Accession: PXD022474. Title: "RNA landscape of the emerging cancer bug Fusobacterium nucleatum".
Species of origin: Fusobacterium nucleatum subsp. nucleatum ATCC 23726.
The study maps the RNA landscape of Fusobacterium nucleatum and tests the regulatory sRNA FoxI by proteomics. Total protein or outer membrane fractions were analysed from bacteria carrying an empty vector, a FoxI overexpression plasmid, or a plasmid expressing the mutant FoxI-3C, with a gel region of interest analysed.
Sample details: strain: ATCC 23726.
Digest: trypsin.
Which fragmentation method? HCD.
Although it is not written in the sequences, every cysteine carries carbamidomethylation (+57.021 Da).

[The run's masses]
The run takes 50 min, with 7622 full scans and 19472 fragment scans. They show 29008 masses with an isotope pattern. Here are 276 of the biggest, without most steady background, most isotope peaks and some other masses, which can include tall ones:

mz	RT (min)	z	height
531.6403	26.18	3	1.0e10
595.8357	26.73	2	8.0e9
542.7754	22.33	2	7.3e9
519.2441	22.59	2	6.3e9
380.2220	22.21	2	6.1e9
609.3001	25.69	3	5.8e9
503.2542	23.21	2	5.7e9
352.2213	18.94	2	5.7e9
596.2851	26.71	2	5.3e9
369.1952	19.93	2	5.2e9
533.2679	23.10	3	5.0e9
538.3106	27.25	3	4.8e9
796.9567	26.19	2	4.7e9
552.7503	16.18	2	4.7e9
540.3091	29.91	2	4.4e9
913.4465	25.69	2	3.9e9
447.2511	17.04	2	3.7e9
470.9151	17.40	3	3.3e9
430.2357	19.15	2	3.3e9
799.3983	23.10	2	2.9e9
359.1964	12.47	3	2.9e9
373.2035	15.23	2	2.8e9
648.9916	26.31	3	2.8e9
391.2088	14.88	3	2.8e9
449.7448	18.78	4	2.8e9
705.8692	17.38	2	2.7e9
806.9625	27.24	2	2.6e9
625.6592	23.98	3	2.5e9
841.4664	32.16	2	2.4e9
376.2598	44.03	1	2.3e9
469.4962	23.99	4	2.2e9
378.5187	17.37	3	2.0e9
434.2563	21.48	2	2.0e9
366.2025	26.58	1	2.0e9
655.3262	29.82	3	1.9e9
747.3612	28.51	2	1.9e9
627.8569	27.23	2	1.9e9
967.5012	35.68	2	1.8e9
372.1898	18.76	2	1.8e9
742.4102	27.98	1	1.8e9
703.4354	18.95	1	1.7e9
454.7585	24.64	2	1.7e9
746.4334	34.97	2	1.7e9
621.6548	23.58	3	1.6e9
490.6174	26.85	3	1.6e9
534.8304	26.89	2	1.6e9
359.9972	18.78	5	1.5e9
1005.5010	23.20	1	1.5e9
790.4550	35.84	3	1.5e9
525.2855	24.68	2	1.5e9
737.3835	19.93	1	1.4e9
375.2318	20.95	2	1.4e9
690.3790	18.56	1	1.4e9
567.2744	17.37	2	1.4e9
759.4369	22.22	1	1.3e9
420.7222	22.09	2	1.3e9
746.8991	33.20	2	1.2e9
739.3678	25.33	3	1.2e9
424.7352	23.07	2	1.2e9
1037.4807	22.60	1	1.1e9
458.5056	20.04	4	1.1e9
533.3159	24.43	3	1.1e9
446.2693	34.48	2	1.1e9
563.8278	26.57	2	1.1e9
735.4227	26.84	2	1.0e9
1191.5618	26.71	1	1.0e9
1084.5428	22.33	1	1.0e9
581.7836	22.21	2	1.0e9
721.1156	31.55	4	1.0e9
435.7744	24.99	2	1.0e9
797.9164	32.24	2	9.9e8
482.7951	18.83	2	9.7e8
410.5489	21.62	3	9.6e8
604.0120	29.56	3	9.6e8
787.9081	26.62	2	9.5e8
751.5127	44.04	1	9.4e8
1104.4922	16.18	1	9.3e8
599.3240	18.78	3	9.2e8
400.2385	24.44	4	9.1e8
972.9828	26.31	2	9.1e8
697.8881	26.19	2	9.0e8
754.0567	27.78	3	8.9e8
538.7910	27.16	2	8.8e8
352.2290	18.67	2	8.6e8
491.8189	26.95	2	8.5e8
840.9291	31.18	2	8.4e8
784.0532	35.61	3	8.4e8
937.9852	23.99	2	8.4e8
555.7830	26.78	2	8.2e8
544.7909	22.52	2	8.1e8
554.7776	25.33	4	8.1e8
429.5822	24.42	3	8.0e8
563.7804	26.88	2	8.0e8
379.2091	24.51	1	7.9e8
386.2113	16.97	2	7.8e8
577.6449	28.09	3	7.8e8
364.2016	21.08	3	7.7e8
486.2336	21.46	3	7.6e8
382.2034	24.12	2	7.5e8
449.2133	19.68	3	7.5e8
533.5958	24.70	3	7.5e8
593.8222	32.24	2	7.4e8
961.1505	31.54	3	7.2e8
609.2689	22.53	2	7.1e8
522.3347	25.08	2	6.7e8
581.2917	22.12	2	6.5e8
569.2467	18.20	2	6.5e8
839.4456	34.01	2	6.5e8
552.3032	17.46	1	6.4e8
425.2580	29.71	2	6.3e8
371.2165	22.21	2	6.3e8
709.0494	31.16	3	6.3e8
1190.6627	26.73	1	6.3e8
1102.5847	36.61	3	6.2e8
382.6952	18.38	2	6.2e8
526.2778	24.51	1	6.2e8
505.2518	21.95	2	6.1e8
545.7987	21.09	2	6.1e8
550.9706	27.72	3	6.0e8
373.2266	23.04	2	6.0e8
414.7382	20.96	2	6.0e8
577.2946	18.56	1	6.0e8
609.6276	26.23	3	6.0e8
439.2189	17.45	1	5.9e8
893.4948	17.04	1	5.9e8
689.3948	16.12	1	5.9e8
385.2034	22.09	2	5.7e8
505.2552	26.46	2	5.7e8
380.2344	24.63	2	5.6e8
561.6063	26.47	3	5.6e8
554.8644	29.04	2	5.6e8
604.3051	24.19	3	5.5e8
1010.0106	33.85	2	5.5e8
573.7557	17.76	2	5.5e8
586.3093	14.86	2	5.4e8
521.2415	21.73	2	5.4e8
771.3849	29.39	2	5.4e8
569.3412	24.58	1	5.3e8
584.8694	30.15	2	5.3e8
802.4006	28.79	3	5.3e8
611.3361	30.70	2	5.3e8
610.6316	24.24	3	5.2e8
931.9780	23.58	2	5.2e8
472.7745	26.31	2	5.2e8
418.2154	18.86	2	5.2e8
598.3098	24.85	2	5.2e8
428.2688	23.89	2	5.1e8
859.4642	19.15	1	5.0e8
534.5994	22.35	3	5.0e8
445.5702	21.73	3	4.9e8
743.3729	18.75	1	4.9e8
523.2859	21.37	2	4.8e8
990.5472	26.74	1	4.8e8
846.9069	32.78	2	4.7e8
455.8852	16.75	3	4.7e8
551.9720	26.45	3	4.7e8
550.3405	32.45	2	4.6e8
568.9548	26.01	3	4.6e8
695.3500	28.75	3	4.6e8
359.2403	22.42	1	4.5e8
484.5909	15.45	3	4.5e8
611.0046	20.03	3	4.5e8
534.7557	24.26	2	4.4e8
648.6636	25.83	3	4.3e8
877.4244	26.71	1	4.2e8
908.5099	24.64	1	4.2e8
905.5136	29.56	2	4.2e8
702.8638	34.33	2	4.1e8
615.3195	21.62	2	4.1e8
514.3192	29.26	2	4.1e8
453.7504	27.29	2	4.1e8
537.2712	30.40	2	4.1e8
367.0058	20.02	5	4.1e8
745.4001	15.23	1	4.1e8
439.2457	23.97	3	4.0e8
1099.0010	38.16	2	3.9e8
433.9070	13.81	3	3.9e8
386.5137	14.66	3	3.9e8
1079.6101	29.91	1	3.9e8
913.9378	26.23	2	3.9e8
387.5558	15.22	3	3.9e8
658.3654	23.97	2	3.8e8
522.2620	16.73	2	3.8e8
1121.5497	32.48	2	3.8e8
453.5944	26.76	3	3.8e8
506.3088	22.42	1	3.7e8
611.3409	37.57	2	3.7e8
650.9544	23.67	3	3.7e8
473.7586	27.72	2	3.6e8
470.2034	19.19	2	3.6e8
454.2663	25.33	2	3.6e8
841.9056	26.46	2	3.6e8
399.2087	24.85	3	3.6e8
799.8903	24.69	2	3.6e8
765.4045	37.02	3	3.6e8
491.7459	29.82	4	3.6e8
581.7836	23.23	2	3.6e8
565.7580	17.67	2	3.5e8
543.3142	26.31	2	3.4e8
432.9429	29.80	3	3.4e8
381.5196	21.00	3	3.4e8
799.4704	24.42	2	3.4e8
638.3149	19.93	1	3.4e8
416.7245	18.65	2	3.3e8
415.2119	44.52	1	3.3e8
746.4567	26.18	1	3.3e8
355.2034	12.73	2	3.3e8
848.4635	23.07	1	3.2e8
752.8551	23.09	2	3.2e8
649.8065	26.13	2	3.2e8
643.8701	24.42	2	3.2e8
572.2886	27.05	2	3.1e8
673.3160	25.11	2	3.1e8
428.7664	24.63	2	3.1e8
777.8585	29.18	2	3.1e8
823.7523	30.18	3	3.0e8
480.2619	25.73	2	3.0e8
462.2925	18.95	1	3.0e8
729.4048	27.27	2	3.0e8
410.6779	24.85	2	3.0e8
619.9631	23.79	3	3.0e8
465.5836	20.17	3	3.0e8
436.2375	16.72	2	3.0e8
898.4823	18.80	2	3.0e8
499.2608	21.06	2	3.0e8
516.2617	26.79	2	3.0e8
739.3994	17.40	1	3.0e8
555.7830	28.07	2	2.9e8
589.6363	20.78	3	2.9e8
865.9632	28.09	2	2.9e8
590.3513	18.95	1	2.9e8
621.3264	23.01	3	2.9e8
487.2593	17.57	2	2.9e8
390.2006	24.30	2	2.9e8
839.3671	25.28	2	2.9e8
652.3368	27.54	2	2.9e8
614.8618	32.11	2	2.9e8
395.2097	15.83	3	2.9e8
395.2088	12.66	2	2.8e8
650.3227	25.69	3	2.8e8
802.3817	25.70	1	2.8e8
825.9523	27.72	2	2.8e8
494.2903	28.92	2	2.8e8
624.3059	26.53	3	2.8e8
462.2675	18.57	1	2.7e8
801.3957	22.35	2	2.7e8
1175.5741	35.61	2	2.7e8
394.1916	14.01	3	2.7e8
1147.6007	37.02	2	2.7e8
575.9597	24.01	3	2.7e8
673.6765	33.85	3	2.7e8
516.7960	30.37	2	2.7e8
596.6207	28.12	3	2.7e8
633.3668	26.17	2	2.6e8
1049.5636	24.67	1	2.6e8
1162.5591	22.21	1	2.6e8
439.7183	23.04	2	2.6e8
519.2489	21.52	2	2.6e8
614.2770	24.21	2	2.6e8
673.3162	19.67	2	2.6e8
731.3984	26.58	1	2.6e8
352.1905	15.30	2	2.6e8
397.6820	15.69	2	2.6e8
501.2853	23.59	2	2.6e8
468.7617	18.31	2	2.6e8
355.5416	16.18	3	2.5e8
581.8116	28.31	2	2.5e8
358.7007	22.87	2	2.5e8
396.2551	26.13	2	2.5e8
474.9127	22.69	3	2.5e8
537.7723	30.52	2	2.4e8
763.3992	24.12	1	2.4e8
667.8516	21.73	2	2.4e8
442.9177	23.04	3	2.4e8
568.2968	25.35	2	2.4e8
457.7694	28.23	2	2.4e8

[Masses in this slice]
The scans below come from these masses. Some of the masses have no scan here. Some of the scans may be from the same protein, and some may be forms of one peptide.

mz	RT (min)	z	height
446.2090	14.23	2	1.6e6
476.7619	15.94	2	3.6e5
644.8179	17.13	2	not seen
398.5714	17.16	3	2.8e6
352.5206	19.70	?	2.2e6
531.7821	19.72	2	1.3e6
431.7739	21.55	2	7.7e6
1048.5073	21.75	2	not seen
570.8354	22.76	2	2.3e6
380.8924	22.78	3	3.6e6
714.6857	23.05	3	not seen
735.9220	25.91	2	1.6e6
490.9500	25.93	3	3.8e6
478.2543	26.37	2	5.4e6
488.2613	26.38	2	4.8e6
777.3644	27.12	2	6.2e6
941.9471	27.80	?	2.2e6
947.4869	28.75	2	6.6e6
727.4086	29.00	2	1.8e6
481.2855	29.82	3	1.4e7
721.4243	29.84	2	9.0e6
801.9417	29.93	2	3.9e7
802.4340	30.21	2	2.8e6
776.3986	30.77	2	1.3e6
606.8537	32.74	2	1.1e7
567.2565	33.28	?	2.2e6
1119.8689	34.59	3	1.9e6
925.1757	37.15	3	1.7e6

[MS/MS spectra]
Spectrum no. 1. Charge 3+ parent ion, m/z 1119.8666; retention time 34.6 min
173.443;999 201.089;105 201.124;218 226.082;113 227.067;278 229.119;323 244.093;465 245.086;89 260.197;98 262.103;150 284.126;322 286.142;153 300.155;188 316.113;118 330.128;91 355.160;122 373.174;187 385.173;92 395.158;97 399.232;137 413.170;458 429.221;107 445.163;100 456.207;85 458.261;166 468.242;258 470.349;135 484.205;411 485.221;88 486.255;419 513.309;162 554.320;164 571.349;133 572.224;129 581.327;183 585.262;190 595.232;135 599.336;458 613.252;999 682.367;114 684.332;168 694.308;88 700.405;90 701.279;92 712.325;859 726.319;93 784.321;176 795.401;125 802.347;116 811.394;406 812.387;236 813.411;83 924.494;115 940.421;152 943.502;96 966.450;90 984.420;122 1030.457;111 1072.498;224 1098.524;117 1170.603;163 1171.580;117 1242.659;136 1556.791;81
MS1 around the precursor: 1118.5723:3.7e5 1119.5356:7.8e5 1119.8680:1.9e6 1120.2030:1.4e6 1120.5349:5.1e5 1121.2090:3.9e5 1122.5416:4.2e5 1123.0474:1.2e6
Annotated peaks: 201.124 b2; 244.093 y2-H2O; 262.103 y2; 284.126 PAD internal; 286.142 DGL internal; 300.155 AEV internal; 316.113 GEE internal; 330.128 EAE internal; 355.160 b4-H2O; 373.174 b4; 413.170 PADE internal; 458.261 a5; 468.242 b5-H2O; 484.205 PADEA internal; 486.255 b5; 571.349 a6; 581.327 b6-H2O; 599.336 b6; 613.252 PADEAE internal; 924.494 b9-H2O; 1072.498 y10; 1170.603 b12
Candidate: LSDGLILTEGGNPNSSGEETLSIPADEAEVVEN isolated at M+1 50%; LSDGLILTEGGNPN[+0.9840]SSGEETLSIPADEAEVVEN 5%
Deamidation and a 13C precursor both add about 1 Da.
From: Efflux transporter, RND family, MFP subunit (HMPREF0397_1343, D5RDQ8), if the peptide is right

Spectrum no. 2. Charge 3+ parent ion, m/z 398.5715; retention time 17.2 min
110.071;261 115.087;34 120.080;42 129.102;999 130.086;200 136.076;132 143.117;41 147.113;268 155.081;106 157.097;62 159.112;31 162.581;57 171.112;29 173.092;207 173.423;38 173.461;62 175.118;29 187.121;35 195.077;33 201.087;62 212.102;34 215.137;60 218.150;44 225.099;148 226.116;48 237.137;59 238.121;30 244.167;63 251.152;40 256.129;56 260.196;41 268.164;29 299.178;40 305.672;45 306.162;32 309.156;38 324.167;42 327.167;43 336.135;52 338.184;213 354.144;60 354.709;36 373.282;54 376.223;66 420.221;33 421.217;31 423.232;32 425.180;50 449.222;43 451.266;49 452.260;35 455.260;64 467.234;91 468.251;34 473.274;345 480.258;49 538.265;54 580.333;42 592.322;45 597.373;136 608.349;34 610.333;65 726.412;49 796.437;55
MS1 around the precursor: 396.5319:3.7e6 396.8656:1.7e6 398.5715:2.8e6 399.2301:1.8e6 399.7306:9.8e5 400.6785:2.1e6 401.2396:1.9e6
Annotated peaks: 110.071 immonium H; 129.102 y1-H2O; 130.086 y1-NH3; 147.113 y1; 218.150 y2; 237.137 y5²⁺; 238.121 PGT-H2O internal; 256.129 PGT internal; 305.672 y6²⁺; 324.167 SVH internal; 327.167 PGTA internal; 376.223 y4; 455.260 y5-H2O; 468.251 y10-NH3²⁺; 473.274 y5; 592.322 y6-H2O; 610.333 y6; 796.437 y8
Candidate: IKGVSVHPGTAK 99%
From: Peptidase T (pepT, P58794)

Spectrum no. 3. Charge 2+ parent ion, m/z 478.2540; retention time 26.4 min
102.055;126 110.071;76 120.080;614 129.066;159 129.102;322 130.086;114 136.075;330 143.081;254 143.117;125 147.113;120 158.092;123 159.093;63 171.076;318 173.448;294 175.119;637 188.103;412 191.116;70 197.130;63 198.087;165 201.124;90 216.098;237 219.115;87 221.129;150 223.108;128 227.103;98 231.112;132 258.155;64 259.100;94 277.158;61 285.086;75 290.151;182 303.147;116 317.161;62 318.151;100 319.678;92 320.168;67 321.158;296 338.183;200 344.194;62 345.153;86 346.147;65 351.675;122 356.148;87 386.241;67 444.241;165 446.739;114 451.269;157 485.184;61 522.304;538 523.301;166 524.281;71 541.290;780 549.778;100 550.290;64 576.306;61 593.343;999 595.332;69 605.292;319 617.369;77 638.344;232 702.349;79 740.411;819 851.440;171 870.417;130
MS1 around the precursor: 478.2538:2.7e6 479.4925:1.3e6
Annotated peaks: 120.080 immonium F; 136.075 immonium Y; 143.081 AA internal; 158.092 y1-NH3; 175.119 y1; 188.103 a2; 191.116 FA-CO internal; 198.087 b2-H2O; 216.098 b2; 219.115 FA internal; 277.158 IY internal; 290.151 FAA internal; 321.158 y2-NH3; 338.183 y2; 345.153 b3-H2O; 451.269 y3; 522.304 y4; 593.343 y5; 740.411 y6
Candidate: NTFAAIYR 99%
From: Oligopeptidase F (pepF, D5REC7)

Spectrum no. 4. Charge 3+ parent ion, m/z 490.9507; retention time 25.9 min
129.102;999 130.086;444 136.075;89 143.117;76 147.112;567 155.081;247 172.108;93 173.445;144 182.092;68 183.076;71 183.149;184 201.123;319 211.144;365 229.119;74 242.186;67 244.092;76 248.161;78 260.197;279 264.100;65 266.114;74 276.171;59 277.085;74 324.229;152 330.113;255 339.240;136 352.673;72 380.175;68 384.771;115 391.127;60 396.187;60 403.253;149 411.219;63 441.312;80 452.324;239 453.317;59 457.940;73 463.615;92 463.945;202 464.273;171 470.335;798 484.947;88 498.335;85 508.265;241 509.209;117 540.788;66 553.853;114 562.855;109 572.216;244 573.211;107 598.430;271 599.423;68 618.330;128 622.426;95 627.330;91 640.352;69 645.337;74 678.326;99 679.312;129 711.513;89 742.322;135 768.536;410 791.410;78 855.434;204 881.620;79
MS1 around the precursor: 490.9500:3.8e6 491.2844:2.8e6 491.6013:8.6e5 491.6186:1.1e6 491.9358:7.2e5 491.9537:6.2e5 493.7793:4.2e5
Annotated peaks: 129.102 y1-H2O; 130.086 y1-NH3; 147.112 y1; 172.108 a2; 182.092 b2-H2O; 183.076 b2-NH3; 183.149 PL-CO internal; 211.144 PL internal; 242.186 y2-H2O; 244.092 EN internal; 260.197 y2; 277.085 M[+15.9949]E internal; 324.229 PLI internal; 330.113 b3-NH3; 339.240 IKP internal; 384.771 y7²⁺; 391.127 M[+15.9949]EN internal; 441.312 y8²⁺; 452.324 y4-H2O; 470.335 y4; 484.947 prec-H2O³⁺; 498.335 y9²⁺; 553.853 y10-H2O²⁺; 562.855 y10²⁺; 572.216 b5-H2O; 598.430 y5; 711.513 y6; 742.322 b7-H2O; 768.536 y7; 881.620 y8
Candidate: QAM[+15.9949]ENLGIKPLIK 99%
From: Peptidase T (pepT, P58794)

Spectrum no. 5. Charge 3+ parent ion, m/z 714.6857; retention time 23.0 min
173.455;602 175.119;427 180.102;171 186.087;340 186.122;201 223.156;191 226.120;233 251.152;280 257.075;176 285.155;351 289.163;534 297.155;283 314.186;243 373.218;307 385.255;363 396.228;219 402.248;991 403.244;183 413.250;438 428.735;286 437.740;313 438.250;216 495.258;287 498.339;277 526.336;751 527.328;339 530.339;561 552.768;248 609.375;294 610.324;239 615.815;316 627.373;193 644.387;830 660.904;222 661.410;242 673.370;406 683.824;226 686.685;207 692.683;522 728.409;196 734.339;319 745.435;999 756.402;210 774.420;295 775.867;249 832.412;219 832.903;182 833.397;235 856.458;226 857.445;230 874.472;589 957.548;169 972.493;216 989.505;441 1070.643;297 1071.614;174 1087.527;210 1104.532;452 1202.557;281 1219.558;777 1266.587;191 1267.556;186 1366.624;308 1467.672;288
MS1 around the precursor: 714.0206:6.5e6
Annotated peaks: 175.119 y1; 186.087 GQ internal; 186.122 b2; 285.155 GQV internal; 289.163 y2; 297.155 b3-NH3; 314.186 b3; 373.218 y6²⁺; 385.255 a4; 396.228 b4-NH3; 402.248 y3; 413.250 b4; 428.735 y7-H2O²⁺; 437.740 y7²⁺; 495.258 y8²⁺; 498.339 a5; 526.336 b5; 530.339 y4; 552.768 y9²⁺; 609.375 b6-CH4SO; 644.387 y5; 673.370 b6; 683.824 y11²⁺; 692.683 prec-CH4SO³⁺; 728.409 y6-NH3; 734.339 y12²⁺; 745.435 y6; 756.402 b7-H2O; 774.420 b7; 856.458 y7-H2O; 857.445 y7-NH3; 874.472 y7; 989.505 y8; 1104.532 y9; 1219.558 y10; 1266.587 b11; 1366.624 y11; 1467.672 y12
Candidate: KGQVLM[+15.9949]TFDDDETNKLNR isolated at M+2 99%
From: Efflux transporter, RND family, MFP subunit (HMPREF0397_1343, D5RDQ8)

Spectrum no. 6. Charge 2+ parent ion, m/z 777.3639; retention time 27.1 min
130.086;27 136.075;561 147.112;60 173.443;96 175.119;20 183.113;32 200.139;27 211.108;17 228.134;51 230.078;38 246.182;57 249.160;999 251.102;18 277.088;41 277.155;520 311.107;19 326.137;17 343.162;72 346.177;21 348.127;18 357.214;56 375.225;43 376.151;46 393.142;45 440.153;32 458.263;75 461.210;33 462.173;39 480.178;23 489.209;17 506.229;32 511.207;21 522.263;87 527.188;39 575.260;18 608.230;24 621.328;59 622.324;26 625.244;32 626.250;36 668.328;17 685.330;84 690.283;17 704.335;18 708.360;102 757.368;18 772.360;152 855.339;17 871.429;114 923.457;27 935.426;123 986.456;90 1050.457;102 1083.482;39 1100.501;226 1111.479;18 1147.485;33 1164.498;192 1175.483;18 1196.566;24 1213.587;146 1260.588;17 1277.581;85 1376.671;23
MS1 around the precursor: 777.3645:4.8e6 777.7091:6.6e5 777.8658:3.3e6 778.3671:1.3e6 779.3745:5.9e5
Annotated peaks: 130.086 y1-NH3; 136.075 immonium Y; 147.112 y1; 200.139 IN-CO internal; 228.134 IN internal; 230.078 ND internal; 246.182 y2; 249.160 a2; 251.102 YS internal; 277.088 M[+15.9949]E internal; 277.155 b2; 311.107 YM[+15.9949] internal; 343.162 IND internal; 357.214 y3-H2O; 375.225 y3; 393.142 NDY internal; 440.153 YM[+15.9949]E internal; 458.263 y4-CH4SO; 480.178 NDYS internal; 506.229 YIND internal; 522.263 y4; 527.188 SYM[+15.9949]E internal; 621.328 y5-CH4SO; 685.330 y5; 708.360 y6-CH4SO; 772.360 y6; 871.429 y7-CH4SO; 935.426 y7; 986.456 y8-CH4SO; 1050.457 y8; 1100.501 y9-CH4SO; 1147.485 y9-NH3; 1164.498 y9; 1213.587 y10-CH4SO; 1277.581 y10
Candidate: IYINDYSYM[+15.9949]EVK 99%
From: Efflux transporter, RND family, MFP subunit (HMPREF0397_1343, D5RDQ8)

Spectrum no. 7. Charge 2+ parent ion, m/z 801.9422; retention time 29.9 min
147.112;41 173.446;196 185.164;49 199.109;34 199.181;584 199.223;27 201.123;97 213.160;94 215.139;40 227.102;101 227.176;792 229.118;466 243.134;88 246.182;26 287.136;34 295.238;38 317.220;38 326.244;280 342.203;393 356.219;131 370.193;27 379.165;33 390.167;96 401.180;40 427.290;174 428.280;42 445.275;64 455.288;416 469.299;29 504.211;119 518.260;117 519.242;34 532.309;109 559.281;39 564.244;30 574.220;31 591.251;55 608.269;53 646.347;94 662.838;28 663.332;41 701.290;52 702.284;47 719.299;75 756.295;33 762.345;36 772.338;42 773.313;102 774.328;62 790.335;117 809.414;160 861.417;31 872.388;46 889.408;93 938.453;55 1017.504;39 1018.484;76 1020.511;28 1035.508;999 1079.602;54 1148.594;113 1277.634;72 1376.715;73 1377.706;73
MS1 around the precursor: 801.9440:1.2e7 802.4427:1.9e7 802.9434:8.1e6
Annotated peaks: 147.112 y1; 185.164 IV-CO internal; 199.109 PE-CO internal; 199.181 a2; 201.123 VE-CO internal; 213.160 IV internal; 215.139 EI-CO internal; 227.102 PE internal; 227.176 b2; 229.118 VE internal; 243.134 EI internal; 246.182 y2; 287.136 SQA internal; 317.220 y3; 326.244 b3; 342.203 IVE internal; 390.167 PEY internal; 401.180 NSQA internal; 427.290 a4; 445.275 y4; 455.288 b4; 504.211 PEYN internal; 518.260 y9²⁺; 532.309 y5; 646.347 y6; 719.299 PEYNSQ internal; 809.414 y7; 938.453 y8; 1017.504 y9-H2O; 1018.484 y9-NH3; 1035.508 y9; 1148.594 y10; 1277.634 y11; 1376.715 y12; 1377.706 y12 iso1
Candidate: IIVEIPEYNSQAVK 99%
From: Efflux transporter, RND family, MFP subunit (HMPREF0397_1343, D5RDQ8)

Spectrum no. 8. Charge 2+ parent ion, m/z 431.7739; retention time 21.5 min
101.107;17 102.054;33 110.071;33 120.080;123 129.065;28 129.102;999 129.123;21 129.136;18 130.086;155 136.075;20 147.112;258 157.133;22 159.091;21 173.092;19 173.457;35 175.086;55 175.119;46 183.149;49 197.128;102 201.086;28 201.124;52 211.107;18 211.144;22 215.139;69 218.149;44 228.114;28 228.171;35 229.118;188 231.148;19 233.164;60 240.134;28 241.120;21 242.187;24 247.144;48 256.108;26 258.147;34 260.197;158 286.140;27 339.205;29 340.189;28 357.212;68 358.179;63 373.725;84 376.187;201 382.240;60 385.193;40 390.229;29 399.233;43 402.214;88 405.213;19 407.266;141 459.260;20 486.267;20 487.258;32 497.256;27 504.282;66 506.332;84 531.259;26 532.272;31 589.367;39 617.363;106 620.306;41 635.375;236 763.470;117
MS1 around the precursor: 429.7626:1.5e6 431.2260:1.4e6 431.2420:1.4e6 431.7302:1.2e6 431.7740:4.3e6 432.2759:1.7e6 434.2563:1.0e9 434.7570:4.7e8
Annotated peaks: 101.107 immonium K; 102.054 immonium E; 120.080 immonium F; 129.102 y1-H2O; 130.086 y1-NH3; 147.112 y1; 211.144 b2-NH3; 228.171 b2; 242.187 y2-H2O; 260.197 y2; 339.205 b3-H2O; 340.189 b3-NH3; 357.212 b3; 373.725 y6-NH3²⁺; 376.187 EVF internal; 382.240 y6²⁺; 407.266 y3; 504.282 KEVF internal; 506.332 y4; 617.363 y5-H2O; 635.375 y5; 763.470 y6
Candidate: VKEVFIK 99%
From: Efflux transporter, RND family, MFP subunit (HMPREF0397_1343, D5RDQ8)

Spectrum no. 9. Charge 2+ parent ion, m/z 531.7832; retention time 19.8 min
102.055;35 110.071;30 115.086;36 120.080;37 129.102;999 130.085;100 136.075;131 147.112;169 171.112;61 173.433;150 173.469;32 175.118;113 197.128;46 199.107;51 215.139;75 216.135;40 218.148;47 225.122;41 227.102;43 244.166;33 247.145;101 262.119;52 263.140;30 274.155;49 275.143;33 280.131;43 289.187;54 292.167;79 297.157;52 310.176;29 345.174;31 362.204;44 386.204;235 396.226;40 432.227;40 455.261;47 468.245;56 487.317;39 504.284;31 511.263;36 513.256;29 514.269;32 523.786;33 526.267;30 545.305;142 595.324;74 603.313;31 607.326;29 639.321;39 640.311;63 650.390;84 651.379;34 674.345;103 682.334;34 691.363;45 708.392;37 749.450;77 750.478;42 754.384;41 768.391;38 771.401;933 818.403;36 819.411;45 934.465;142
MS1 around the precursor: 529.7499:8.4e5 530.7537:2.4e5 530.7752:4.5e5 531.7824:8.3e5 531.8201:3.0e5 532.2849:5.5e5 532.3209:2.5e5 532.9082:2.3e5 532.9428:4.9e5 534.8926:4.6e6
Annotated peaks: 102.055 immonium E; 136.075 immonium Y; 175.118 y1; 274.155 b2-H2O; 275.143 b2-NH3; 292.167 b2; 386.204 y6²⁺; 468.245 PELQ internal; 545.305 y4; 674.345 y5; 771.401 y6; 934.465 y7
Candidate: KYPELQER 99%
From: Oligopeptidase F (pepF, D5REC7)

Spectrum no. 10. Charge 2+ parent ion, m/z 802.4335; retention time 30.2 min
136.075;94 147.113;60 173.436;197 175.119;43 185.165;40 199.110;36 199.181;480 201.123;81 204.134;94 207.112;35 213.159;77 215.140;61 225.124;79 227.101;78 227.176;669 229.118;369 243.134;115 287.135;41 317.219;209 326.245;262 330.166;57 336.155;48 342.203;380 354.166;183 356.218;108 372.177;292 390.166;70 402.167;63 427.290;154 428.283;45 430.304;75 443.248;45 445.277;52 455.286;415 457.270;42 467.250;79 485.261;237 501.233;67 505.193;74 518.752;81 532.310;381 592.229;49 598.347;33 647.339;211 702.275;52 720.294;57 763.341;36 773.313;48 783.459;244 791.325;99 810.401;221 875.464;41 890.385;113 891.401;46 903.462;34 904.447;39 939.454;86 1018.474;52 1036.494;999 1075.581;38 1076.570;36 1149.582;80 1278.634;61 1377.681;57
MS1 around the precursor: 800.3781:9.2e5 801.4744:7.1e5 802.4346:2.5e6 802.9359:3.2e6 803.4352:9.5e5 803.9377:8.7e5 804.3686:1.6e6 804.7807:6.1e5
Compared with scan 7, this peptide measures about 0.98 Da heavier. The peaks in common include that scan's b2, b3, b4, y1, y3, y4 and y5. Shifted by that mass, divided by the ion's charge: scan 7's y6 to 647.339, y7 to 810.401, y9 to 1036.494, y9²⁺ to 518.752, y10 to 1149.582.
Annotated peaks: 136.075 immonium Y; 147.113 y1; 185.165 IV-CO internal; 199.110 PE-CO internal; 199.181 a2; 201.123 VE-CO internal; 213.159 IV internal; 215.140 EI-CO internal; 225.124 EI-H2O internal; 227.101 PE internal; 227.176 b2; 229.118 VE internal; 243.134 EI internal; 287.135 SQA internal; 317.219 y3; 326.245 b3; 342.203 IVE internal; 390.166 PEY internal; 427.290 a4; 445.277 y4; 455.286 b4; 505.193 PEYN[+0.9840] internal; 518.752 y9²⁺; 532.310 y5; 592.229 PEYN[+0.9840]S internal; 647.339 y6; 810.401 y7; 1036.494 y9; 1149.582 y10; 1278.634 y11; 1377.681 y12
Candidate: IIVEIPEYN[+0.9840]SQAVK 99%
From: Efflux transporter, RND family, MFP subunit (HMPREF0397_1343, D5RDQ8)

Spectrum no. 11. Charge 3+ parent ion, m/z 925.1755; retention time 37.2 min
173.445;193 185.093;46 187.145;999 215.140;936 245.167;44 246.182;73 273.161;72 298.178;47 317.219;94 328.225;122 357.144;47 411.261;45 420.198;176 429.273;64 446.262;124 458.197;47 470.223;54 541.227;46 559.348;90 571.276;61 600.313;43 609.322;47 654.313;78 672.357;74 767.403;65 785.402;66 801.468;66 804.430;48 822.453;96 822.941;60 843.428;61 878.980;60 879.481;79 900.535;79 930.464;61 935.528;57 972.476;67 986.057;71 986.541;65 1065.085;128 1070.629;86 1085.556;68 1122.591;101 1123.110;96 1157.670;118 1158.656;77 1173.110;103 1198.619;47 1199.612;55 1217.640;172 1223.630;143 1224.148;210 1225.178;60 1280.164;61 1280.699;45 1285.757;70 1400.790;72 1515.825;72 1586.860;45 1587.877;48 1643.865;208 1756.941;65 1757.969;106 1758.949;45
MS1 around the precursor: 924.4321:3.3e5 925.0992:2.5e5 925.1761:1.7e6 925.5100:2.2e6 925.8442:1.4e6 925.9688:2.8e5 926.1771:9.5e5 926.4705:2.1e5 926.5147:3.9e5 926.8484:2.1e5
Annotated peaks: 187.145 a2; 215.140 b2; 246.182 y2; 317.219 y3; 328.225 b3; 411.261 b4-H2O; 429.273 b4; 446.262 y4; 559.348 y5; 785.402 b8-H2O; 801.468 y7; 822.453 y16²⁺; 843.428 b17-H2O²⁺; 878.980 y17²⁺; 879.481 y17²⁺ iso1; 900.535 y8; 935.528 y18²⁺; 986.057 y19²⁺; 1065.085 y21²⁺; 1070.629 y10; 1122.591 y22²⁺; 1157.670 y11; 1173.110 y23²⁺; 1223.630 y24²⁺; 1285.757 y12; 1400.790 y13; 1515.825 y14; 1586.860 y15; 1643.865 y16; 1756.941 y17
Candidate: TLITTDGTTLLGADDKSGIVEIIEAVK 99%
From: Peptidase T (pepT, P58794)

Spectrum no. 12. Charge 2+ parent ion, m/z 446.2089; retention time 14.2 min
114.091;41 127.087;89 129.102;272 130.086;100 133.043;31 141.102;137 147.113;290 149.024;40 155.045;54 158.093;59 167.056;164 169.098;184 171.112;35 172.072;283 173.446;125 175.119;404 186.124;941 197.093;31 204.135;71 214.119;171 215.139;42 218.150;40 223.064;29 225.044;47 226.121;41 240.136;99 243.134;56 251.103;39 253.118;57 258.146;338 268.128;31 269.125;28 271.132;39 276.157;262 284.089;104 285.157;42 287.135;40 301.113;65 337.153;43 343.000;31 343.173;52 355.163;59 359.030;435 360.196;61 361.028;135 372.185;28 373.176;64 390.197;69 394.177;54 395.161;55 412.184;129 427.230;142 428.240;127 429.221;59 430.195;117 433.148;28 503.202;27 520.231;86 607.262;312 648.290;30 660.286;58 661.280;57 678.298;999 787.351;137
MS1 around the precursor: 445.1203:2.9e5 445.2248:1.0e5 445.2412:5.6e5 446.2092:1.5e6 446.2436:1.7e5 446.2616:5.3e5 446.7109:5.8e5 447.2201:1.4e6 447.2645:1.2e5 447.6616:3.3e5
Annotated peaks: 133.043 immonium C(cam); 158.093 y1-NH3; 171.112 VA internal; 175.119 y1; 186.124 a2; 197.093 b2-NH3; 214.119 b2; 240.136 VAS-H2O internal; 258.146 VAS internal; 268.128 b3-NH3; 285.157 b3; 343.173 y3-NH3; 355.163 b4-NH3; 360.196 y3; 372.185 b4; 433.148 ASCN internal; 503.202 y4-NH3; 520.231 y4; 607.262 y5; 660.286 y6-H2O; 661.280 y6-NH3; 678.298 y6
Candidate: NVASCNAR 99%
From: Oligopeptidase F (pepF, D5REC7)

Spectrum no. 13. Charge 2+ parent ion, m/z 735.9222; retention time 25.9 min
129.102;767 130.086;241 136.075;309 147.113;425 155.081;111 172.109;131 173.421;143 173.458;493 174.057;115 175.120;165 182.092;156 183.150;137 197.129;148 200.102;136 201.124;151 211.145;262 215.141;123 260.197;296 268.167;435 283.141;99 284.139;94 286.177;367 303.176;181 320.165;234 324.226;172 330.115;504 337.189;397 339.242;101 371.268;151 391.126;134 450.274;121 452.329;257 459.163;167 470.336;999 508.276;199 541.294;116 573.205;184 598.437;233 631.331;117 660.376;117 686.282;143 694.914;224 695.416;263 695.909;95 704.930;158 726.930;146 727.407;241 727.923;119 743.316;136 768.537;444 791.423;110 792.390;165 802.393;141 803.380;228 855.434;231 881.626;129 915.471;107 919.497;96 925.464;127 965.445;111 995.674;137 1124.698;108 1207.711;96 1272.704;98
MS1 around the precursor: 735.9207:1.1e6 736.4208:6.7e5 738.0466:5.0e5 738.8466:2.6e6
The same neutral mass as scan 4, at another charge and at about the same time. The peaks in common include scan 4's y1, y2, y4, y5, y7 and y8.
Annotated peaks: 129.102 y1-H2O; 130.086 y1-NH3; 147.113 y1; 172.109 a2; 182.092 b2-H2O; 200.102 b2; 260.197 y2; 283.141 b3-CH4SO; 330.115 b3-NH3; 339.242 IKP internal; 459.163 b4-NH3; 470.336 y4; 573.205 b5-NH3; 598.437 y5; 686.282 b6-NH3; 726.930 prec-H2O²⁺; 727.407 prec-NH3²⁺; 743.316 b7-NH3; 768.537 y7; 881.626 y8; 995.674 y9; 1124.698 y10
Candidate: QAM[+15.9949]ENLGIKPLIK 99%
From: Peptidase T (pepT, P58794)

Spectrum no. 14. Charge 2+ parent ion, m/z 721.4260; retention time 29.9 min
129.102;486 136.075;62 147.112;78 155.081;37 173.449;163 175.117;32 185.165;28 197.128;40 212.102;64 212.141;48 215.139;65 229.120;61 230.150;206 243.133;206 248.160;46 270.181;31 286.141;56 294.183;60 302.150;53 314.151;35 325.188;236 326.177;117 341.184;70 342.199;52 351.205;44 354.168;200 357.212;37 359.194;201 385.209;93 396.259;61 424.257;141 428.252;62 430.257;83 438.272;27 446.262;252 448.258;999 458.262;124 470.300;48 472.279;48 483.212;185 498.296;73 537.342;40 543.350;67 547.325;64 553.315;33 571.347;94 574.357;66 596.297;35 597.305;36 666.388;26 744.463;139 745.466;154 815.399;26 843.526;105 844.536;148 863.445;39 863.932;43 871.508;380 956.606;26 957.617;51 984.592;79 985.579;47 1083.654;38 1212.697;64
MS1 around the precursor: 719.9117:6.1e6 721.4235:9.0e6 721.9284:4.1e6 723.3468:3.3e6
Annotated peaks: 129.102 y1-H2O; 147.112 y1; 212.141 b2-H2O; 230.150 b2; 294.183 y2; 302.150 PGF internal; 325.188 IPN internal; 341.184 b3-H2O; 351.205 y3; 357.212 KEV internal; 359.194 b3; 424.257 VIPN internal; 438.272 IPNL internal; 448.258 y4; 458.262 b4; 470.300 KEVI internal; 543.350 a5; 547.325 y5; 571.347 b5; 871.508 y8; 984.592 y9; 1083.654 y10; 1212.697 y11
Candidate: TKEVIPNLVPGFK 99%
From: Efflux transporter, RND family, MFP subunit (HMPREF0397_1343, D5RDQ8)

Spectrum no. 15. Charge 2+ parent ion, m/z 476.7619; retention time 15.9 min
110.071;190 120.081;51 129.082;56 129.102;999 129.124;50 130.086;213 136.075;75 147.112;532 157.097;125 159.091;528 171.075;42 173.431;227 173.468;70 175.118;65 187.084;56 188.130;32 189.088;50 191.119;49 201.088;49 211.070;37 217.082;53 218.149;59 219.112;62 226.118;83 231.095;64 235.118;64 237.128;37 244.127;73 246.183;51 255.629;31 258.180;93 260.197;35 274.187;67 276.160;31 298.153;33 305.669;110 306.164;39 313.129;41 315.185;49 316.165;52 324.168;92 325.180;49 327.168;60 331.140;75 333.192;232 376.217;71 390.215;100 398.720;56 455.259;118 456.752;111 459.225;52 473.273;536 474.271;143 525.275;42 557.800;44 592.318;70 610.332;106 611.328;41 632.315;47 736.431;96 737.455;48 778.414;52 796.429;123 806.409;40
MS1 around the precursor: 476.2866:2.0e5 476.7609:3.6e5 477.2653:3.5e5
Relative to scan 2, the neutral mass is about 241.18 Da lighter. The peaks in common include scan 2's y1, y2, y4, y5, y6, y6²⁺ and y8.
Annotated peaks: 110.071 immonium H; 129.102 a2; 130.086 y1-NH3; 147.112 y1; 157.097 b2; 218.149 y2; 226.118 b3-H2O; 235.118 HP internal; 244.127 b3; 305.669 y6²⁺; 324.168 SVH internal; 327.168 PGTA internal; 376.217 y4; 398.720 y8²⁺; 455.259 y5-H2O; 473.273 y5; 592.318 y6-H2O; 610.332 y6; 778.414 y8-H2O; 796.429 y8; 806.409 b9
Candidate: GVSVHPGTAK 90%
From: Peptidase T (pepT, P58794)

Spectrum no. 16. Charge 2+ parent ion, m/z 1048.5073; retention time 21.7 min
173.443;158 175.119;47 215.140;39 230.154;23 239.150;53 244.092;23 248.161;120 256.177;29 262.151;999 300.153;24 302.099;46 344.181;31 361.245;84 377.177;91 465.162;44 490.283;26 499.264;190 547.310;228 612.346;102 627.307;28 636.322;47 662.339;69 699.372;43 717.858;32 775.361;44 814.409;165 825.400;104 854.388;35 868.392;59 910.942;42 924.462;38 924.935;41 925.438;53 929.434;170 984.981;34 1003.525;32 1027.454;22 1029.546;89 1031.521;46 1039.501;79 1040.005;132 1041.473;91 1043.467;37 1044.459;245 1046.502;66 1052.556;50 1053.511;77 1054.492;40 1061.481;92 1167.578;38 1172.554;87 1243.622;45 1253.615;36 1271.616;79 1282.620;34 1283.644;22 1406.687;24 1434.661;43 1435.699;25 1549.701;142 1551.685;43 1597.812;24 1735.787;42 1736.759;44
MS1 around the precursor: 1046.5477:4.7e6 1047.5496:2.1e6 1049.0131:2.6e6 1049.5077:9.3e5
Annotated peaks: 215.140 IT internal; 230.154 y2-H2O; 239.150 b2-NH3; 244.092 QD internal; 248.161 y2; 256.177 b2; 302.099 DGE internal; 344.181 EIT internal; 361.245 y3; 465.162 YDGE internal; 490.283 y4; 499.264 b4; 547.310 y5; 612.346 b5; 627.307 b11-H2O²⁺; 636.322 b11²⁺; 662.339 y6; 699.372 b6; 717.858 b12²⁺; 775.361 b13²⁺; 814.409 b7; 825.400 y7; 868.392 b15²⁺; 924.462 y8; 924.935 b16²⁺; 925.438 b16²⁺ iso1; 929.434 b8; 1039.501 prec-H2O²⁺; 1040.005 prec-NH3²⁺; 1044.459 b9; 1052.556 y9; 1167.578 y10; 1172.554 b10; 1243.622 a11; 1253.615 b11-H2O; 1271.616 b11; 1282.620 y11; 1549.701 b13; 1735.787 b15
Candidate: VRQDISDDDKVYDGEITK 99%
From: Efflux transporter, RND family, MFP subunit (HMPREF0397_1343, D5RDQ8)

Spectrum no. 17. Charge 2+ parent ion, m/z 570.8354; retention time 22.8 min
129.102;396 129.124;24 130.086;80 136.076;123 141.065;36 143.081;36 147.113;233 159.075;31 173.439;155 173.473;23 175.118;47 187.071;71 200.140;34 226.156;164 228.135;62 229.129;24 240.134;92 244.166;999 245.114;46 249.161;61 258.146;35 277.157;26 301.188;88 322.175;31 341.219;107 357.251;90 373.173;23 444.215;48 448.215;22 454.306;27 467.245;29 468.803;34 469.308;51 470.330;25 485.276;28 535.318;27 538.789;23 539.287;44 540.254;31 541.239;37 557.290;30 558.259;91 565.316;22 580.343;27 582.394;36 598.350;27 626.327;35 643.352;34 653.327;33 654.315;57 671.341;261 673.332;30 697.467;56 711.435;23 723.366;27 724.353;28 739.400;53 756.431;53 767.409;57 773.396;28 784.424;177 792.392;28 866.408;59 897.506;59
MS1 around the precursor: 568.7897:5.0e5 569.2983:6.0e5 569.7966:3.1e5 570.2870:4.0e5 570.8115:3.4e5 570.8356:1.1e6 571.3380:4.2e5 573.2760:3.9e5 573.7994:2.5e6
Annotated peaks: 129.102 y1-H2O; 130.086 y1-NH3; 147.113 y1; 159.075 a2; 187.071 b2; 200.140 NI-CO internal; 226.156 y2-H2O; 228.135 NI internal; 240.134 EK-H2O internal; 244.166 y2; 258.146 EK internal; 341.219 NII internal; 357.251 y3; 373.173 DEK internal; 444.215 b4; 454.306 NIII internal; 468.803 y8-H2O²⁺; 470.330 y4; 485.276 EKNI internal; 535.318 y9²⁺; 558.259 b5; 653.327 b6-H2O; 654.315 b6-NH3; 671.341 b6; 697.467 y6; 756.431 a7; 784.424 b7; 897.506 b8
Candidate: ADEKNIIIPK 99%
From: Efflux transporter, RND family, MFP subunit (HMPREF0397_1343, D5RDQ8)

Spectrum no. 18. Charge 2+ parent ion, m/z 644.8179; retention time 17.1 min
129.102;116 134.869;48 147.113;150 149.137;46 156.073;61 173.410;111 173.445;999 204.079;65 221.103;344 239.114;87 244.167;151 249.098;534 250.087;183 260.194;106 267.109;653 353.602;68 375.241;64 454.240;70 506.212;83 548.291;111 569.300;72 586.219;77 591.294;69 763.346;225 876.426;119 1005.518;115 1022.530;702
Annotated peaks: 129.102 y1-H2O; 147.113 y1; 239.114 a2; 249.098 b2-H2O; 260.194 y2; 267.109 b2; 454.240 y8-H2O²⁺; 569.300 y5; 1022.530 y9
Candidate: EHPEINHGDIK 90%
From: a variant or close relative of Peptidase T (pepT, P58794)

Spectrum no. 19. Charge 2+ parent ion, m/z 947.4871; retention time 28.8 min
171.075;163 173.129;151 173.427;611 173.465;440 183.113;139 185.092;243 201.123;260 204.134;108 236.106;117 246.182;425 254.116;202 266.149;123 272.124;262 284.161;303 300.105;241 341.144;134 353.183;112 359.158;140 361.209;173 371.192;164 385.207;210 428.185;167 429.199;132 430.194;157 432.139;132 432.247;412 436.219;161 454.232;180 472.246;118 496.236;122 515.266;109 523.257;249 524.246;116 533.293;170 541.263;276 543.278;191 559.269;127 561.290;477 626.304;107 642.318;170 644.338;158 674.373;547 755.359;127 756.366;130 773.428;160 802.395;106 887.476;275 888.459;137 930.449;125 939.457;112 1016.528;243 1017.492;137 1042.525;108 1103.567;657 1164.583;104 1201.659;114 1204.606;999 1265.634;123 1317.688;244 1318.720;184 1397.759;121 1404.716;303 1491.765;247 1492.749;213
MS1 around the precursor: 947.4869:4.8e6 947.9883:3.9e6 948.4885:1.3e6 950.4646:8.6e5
Annotated peaks: 173.129 a2; 183.113 b2-H2O; 201.123 b2; 246.182 y2; 284.161 b3-H2O; 361.209 y3; 385.207 b4-H2O; 429.199 LEAD internal; 430.194 SENV internal; 432.247 y4; 472.246 b5-H2O; 543.278 y5-H2O; 559.269 b6-H2O; 561.290 y5; 674.373 y6; 887.476 y8; 1016.528 y9; 1103.567 y10; 1204.606 y11; 1317.688 y12; 1404.716 y13; 1491.765 y14
Candidate: LSTTSSLTSENVLEADVK 99%
From: Efflux transporter, RND family, MFP subunit (HMPREF0397_1343, D5RDQ8)

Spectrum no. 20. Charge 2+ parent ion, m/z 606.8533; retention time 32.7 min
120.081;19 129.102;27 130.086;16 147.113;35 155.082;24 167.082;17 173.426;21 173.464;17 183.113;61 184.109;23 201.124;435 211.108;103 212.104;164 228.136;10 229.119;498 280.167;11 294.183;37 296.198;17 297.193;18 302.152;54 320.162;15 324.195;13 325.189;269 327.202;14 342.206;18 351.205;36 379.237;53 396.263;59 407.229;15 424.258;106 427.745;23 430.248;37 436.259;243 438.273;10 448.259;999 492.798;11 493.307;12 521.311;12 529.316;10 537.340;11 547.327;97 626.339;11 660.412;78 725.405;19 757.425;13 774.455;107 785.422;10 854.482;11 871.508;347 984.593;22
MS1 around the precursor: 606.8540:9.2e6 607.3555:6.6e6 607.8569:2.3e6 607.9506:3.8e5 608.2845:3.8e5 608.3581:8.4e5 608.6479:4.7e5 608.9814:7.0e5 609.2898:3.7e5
Relative to scan 14, this peptide measures about 229.15 Da lighter. Shared peaks include scan 14's y1, y2, y3, y4, y5, y8 and y9. Shifted by that mass: scan 14's b4 to 229.119 (b2 here), b5 to 342.206 (b3 here).
Annotated peaks: 120.081 immonium F; 129.102 y1-H2O; 130.086 y1-NH3; 147.113 y1; 155.082 PG internal; 184.109 PN-CO internal; 201.124 a2; 211.108 b2-H2O; 212.104 PN internal; 228.136 NL internal; 229.119 b2; 294.183 y2; 302.152 PGF internal; 324.195 b3-H2O; 325.189 IPN internal; 342.206 b3; 351.205 y3; 424.258 VIPN internal; 427.745 y8-NH3²⁺; 430.248 y4-H2O; 436.259 y8²⁺; 438.273 IPNL internal; 448.259 y4; 492.798 y9²⁺; 521.311 PNLVP internal; 547.327 y5; 660.412 y6; 757.425 y7-NH3; 774.455 y7; 854.482 y8-NH3; 871.508 y8; 984.593 y9
Candidate: EVIPNLVPGFK 99%
From: Efflux transporter, RND family, MFP subunit (HMPREF0397_1343, D5RDQ8)

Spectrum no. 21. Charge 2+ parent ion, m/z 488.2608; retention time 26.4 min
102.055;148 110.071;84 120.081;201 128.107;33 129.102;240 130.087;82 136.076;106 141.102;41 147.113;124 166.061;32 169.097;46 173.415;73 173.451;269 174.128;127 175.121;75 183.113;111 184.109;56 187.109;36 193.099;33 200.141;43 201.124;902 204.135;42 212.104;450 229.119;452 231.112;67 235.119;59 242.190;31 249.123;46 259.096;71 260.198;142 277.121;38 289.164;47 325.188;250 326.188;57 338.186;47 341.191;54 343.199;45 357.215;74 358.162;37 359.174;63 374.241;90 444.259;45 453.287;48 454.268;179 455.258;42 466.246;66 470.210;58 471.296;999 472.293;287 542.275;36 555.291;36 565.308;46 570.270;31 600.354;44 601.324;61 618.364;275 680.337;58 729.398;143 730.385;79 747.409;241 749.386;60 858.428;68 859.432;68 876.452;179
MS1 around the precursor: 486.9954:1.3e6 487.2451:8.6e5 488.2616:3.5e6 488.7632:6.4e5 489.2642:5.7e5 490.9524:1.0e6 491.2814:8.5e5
Annotated peaks: 102.055 immonium E; 120.081 immonium F; 129.102 y1-H2O; 130.087 y1-NH3; 147.113 y1; 184.109 PN-CO internal; 201.124 a2; 212.104 PN internal; 229.119 b2; 249.123 EF-CO internal; 260.198 y2; 277.121 EF internal; 325.188 PNL internal; 357.215 y3-NH3; 358.162 b3; 359.174 FPN internal; 374.241 y3; 453.287 y4-H2O; 454.268 y4-NH3; 471.296 y4; 618.364 y5; 729.398 y6-H2O; 730.385 y6-NH3; 747.409 y6; 858.428 y7-H2O; 859.432 y7-NH3; 876.452 y7
Candidate: VEEFPNLK 99%
From: Peptidase T (pepT, P58794)

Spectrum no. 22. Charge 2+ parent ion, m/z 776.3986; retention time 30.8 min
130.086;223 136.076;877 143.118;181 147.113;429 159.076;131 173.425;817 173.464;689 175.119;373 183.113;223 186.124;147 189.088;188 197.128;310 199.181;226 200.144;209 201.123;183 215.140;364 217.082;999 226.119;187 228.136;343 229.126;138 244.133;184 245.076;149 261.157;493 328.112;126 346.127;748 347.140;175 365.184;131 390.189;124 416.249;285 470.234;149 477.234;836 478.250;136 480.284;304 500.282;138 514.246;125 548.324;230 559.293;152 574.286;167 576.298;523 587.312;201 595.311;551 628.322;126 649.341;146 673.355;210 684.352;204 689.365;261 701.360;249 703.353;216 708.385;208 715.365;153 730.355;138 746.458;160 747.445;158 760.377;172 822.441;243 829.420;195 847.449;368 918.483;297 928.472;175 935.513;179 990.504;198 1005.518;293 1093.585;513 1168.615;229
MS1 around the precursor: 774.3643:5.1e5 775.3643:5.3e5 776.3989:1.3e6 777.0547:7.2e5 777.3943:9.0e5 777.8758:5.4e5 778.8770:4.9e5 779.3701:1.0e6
Annotated peaks: 130.086 y1-NH3; 136.076 immonium Y; 147.113 y1; 189.088 a2; 217.082 b2; 328.112 b3-H2O; 346.127 b3; 480.284 y4; 595.311 y5; 708.385 y6; 730.355 b7; 822.441 y7; 918.483 y8-NH3; 935.513 y8; 1093.585 y10
Candidate: TDEIGTLNLN[+0.9840]GYIK 99%
From: Efflux transporter, RND family, MFP subunit (HMPREF0397_1343, D5RDQ8)

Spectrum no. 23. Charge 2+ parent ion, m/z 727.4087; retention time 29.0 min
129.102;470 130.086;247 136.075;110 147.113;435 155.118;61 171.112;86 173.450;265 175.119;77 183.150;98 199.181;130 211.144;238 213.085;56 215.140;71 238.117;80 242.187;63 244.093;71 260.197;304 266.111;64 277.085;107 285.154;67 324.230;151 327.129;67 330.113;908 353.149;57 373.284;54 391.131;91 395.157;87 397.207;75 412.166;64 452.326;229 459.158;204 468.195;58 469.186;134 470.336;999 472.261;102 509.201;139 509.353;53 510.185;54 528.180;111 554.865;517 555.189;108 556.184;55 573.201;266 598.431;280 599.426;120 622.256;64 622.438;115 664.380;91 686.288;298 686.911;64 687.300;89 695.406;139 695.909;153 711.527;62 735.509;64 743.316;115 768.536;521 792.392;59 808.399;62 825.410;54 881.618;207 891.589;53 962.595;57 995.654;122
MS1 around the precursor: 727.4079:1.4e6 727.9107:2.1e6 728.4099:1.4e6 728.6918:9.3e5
Compared with scan 13, this peptide measures about 17.03 Da lighter. Shared peaks include scan 13's y1, y2, y4, y5, y7, y8 and y9.
Annotated peaks: 129.102 y1-H2O; 130.086 y1-NH3; 147.113 y1; 171.112 LG internal; 183.150 PL-CO internal; 211.144 PL internal; 242.187 y2-H2O; 244.093 EN internal; 260.197 y2; 277.085 M[+15.9949]E internal; 324.230 PLI internal; 330.113 b3; 373.284 y3; 391.131 M[+15.9949]EN internal; 395.157 b4-CH4SO; 452.326 y4-H2O; 459.158 b4; 470.336 y4; 509.201 b5-CH4SO; 555.189 b5-H2O; 573.201 b5; 598.431 y5; 686.288 b6; 711.527 y6; 743.316 b7; 768.536 y7; 792.392 b8-CH4SO; 881.618 y8; 995.654 y9
Candidate: [-17.0265]-QAM[+15.9949]ENLGIKPLIK 99%
From: Peptidase T (pepT, P58794)

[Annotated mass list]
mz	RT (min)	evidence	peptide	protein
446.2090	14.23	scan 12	NVASCNAR	pepF
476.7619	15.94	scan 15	GVSVHPGTAK	pepT
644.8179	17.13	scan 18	EHPEINHGDIK	a variant or close relative of pepT
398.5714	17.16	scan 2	IKGVSVHPGTAK	pepT
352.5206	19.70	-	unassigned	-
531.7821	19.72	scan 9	KYPELQER	pepF
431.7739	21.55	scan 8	VKEVFIK	Efflux transporter, RND family, MFP subunit (D5RDQ8)
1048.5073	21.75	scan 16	VRQDISDDDKVYDGEITK	Efflux transporter, RND family, MFP subunit (D5RDQ8)
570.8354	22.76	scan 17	ADEKNIIIPK	Efflux transporter, RND family, MFP subunit (D5RDQ8)
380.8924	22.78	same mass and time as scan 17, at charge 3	ADEKNIIIPK	Efflux transporter, RND family, MFP subunit (D5RDQ8)
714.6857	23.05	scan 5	KGQVLM[+15.9949]TFDDDETNKLNR isolated at M+2	Efflux transporter, RND family, MFP subunit (D5RDQ8)
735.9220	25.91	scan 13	QAM[+15.9949]ENLGIKPLIK	pepT
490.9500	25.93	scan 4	QAM[+15.9949]ENLGIKPLIK	pepT
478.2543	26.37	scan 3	NTFAAIYR	pepF
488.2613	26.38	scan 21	VEEFPNLK	pepT
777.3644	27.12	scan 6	IYINDYSYM[+15.9949]EVK	Efflux transporter, RND family, MFP subunit (D5RDQ8)
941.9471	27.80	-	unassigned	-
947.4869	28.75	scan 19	LSTTSSLTSENVLEADVK	Efflux transporter, RND family, MFP subunit (D5RDQ8)
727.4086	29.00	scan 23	[-17.0265]-QAM[+15.9949]ENLGIKPLIK	pepT
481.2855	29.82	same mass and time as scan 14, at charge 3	TKEVIPNLVPGFK	Efflux transporter, RND family, MFP subunit (D5RDQ8)
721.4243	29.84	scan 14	TKEVIPNLVPGFK	Efflux transporter, RND family, MFP subunit (D5RDQ8)
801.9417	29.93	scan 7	IIVEIPEYNSQAVK	Efflux transporter, RND family, MFP subunit (D5RDQ8)
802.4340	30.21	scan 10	IIVEIPEYN[+0.9840]SQAVK	Efflux transporter, RND family, MFP subunit (D5RDQ8)
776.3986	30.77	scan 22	TDEIGTLNLN[+0.9840]GYIK	Efflux transporter, RND family, MFP subunit (D5RDQ8)
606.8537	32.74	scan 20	EVIPNLVPGFK	Efflux transporter, RND family, MFP subunit (D5RDQ8)
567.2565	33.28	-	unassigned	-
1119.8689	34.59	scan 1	LSDGLILTEGGNPNSSGEETLSIPADEAEVVEN isolated at M+1 (only a guess)	Efflux transporter, RND family, MFP subunit (D5RDQ8), if the peptide is right
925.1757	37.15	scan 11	TLITTDGTTLLGADDKSGIVEIIEAVK	pepT

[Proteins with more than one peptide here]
- Scans 2, 4, 11, 13, 15, 18, 21 and 23: 6 peptides of Peptidase T (pepT, P58794) or of its close relatives.
- Scans 3, 9 and 12: 3 peptides of Oligopeptidase F (pepF, D5REC7). These scans cover residues 126-133, 227-234 and 240-247 of its 600 residues.
- Scans 5, 6, 7, 8, 10, 14, 16, 17, 19, 20 and 22: 10 peptides of Efflux transporter, RND family, MFP subunit (HMPREF0397_1343, D5RDQ8). These scans cover residues 35-46, 48-61, 76-82, 89-106, 203-216, 223-240, 244-274 and 283-292 of its 380 residues. Scan 1 may belong here too.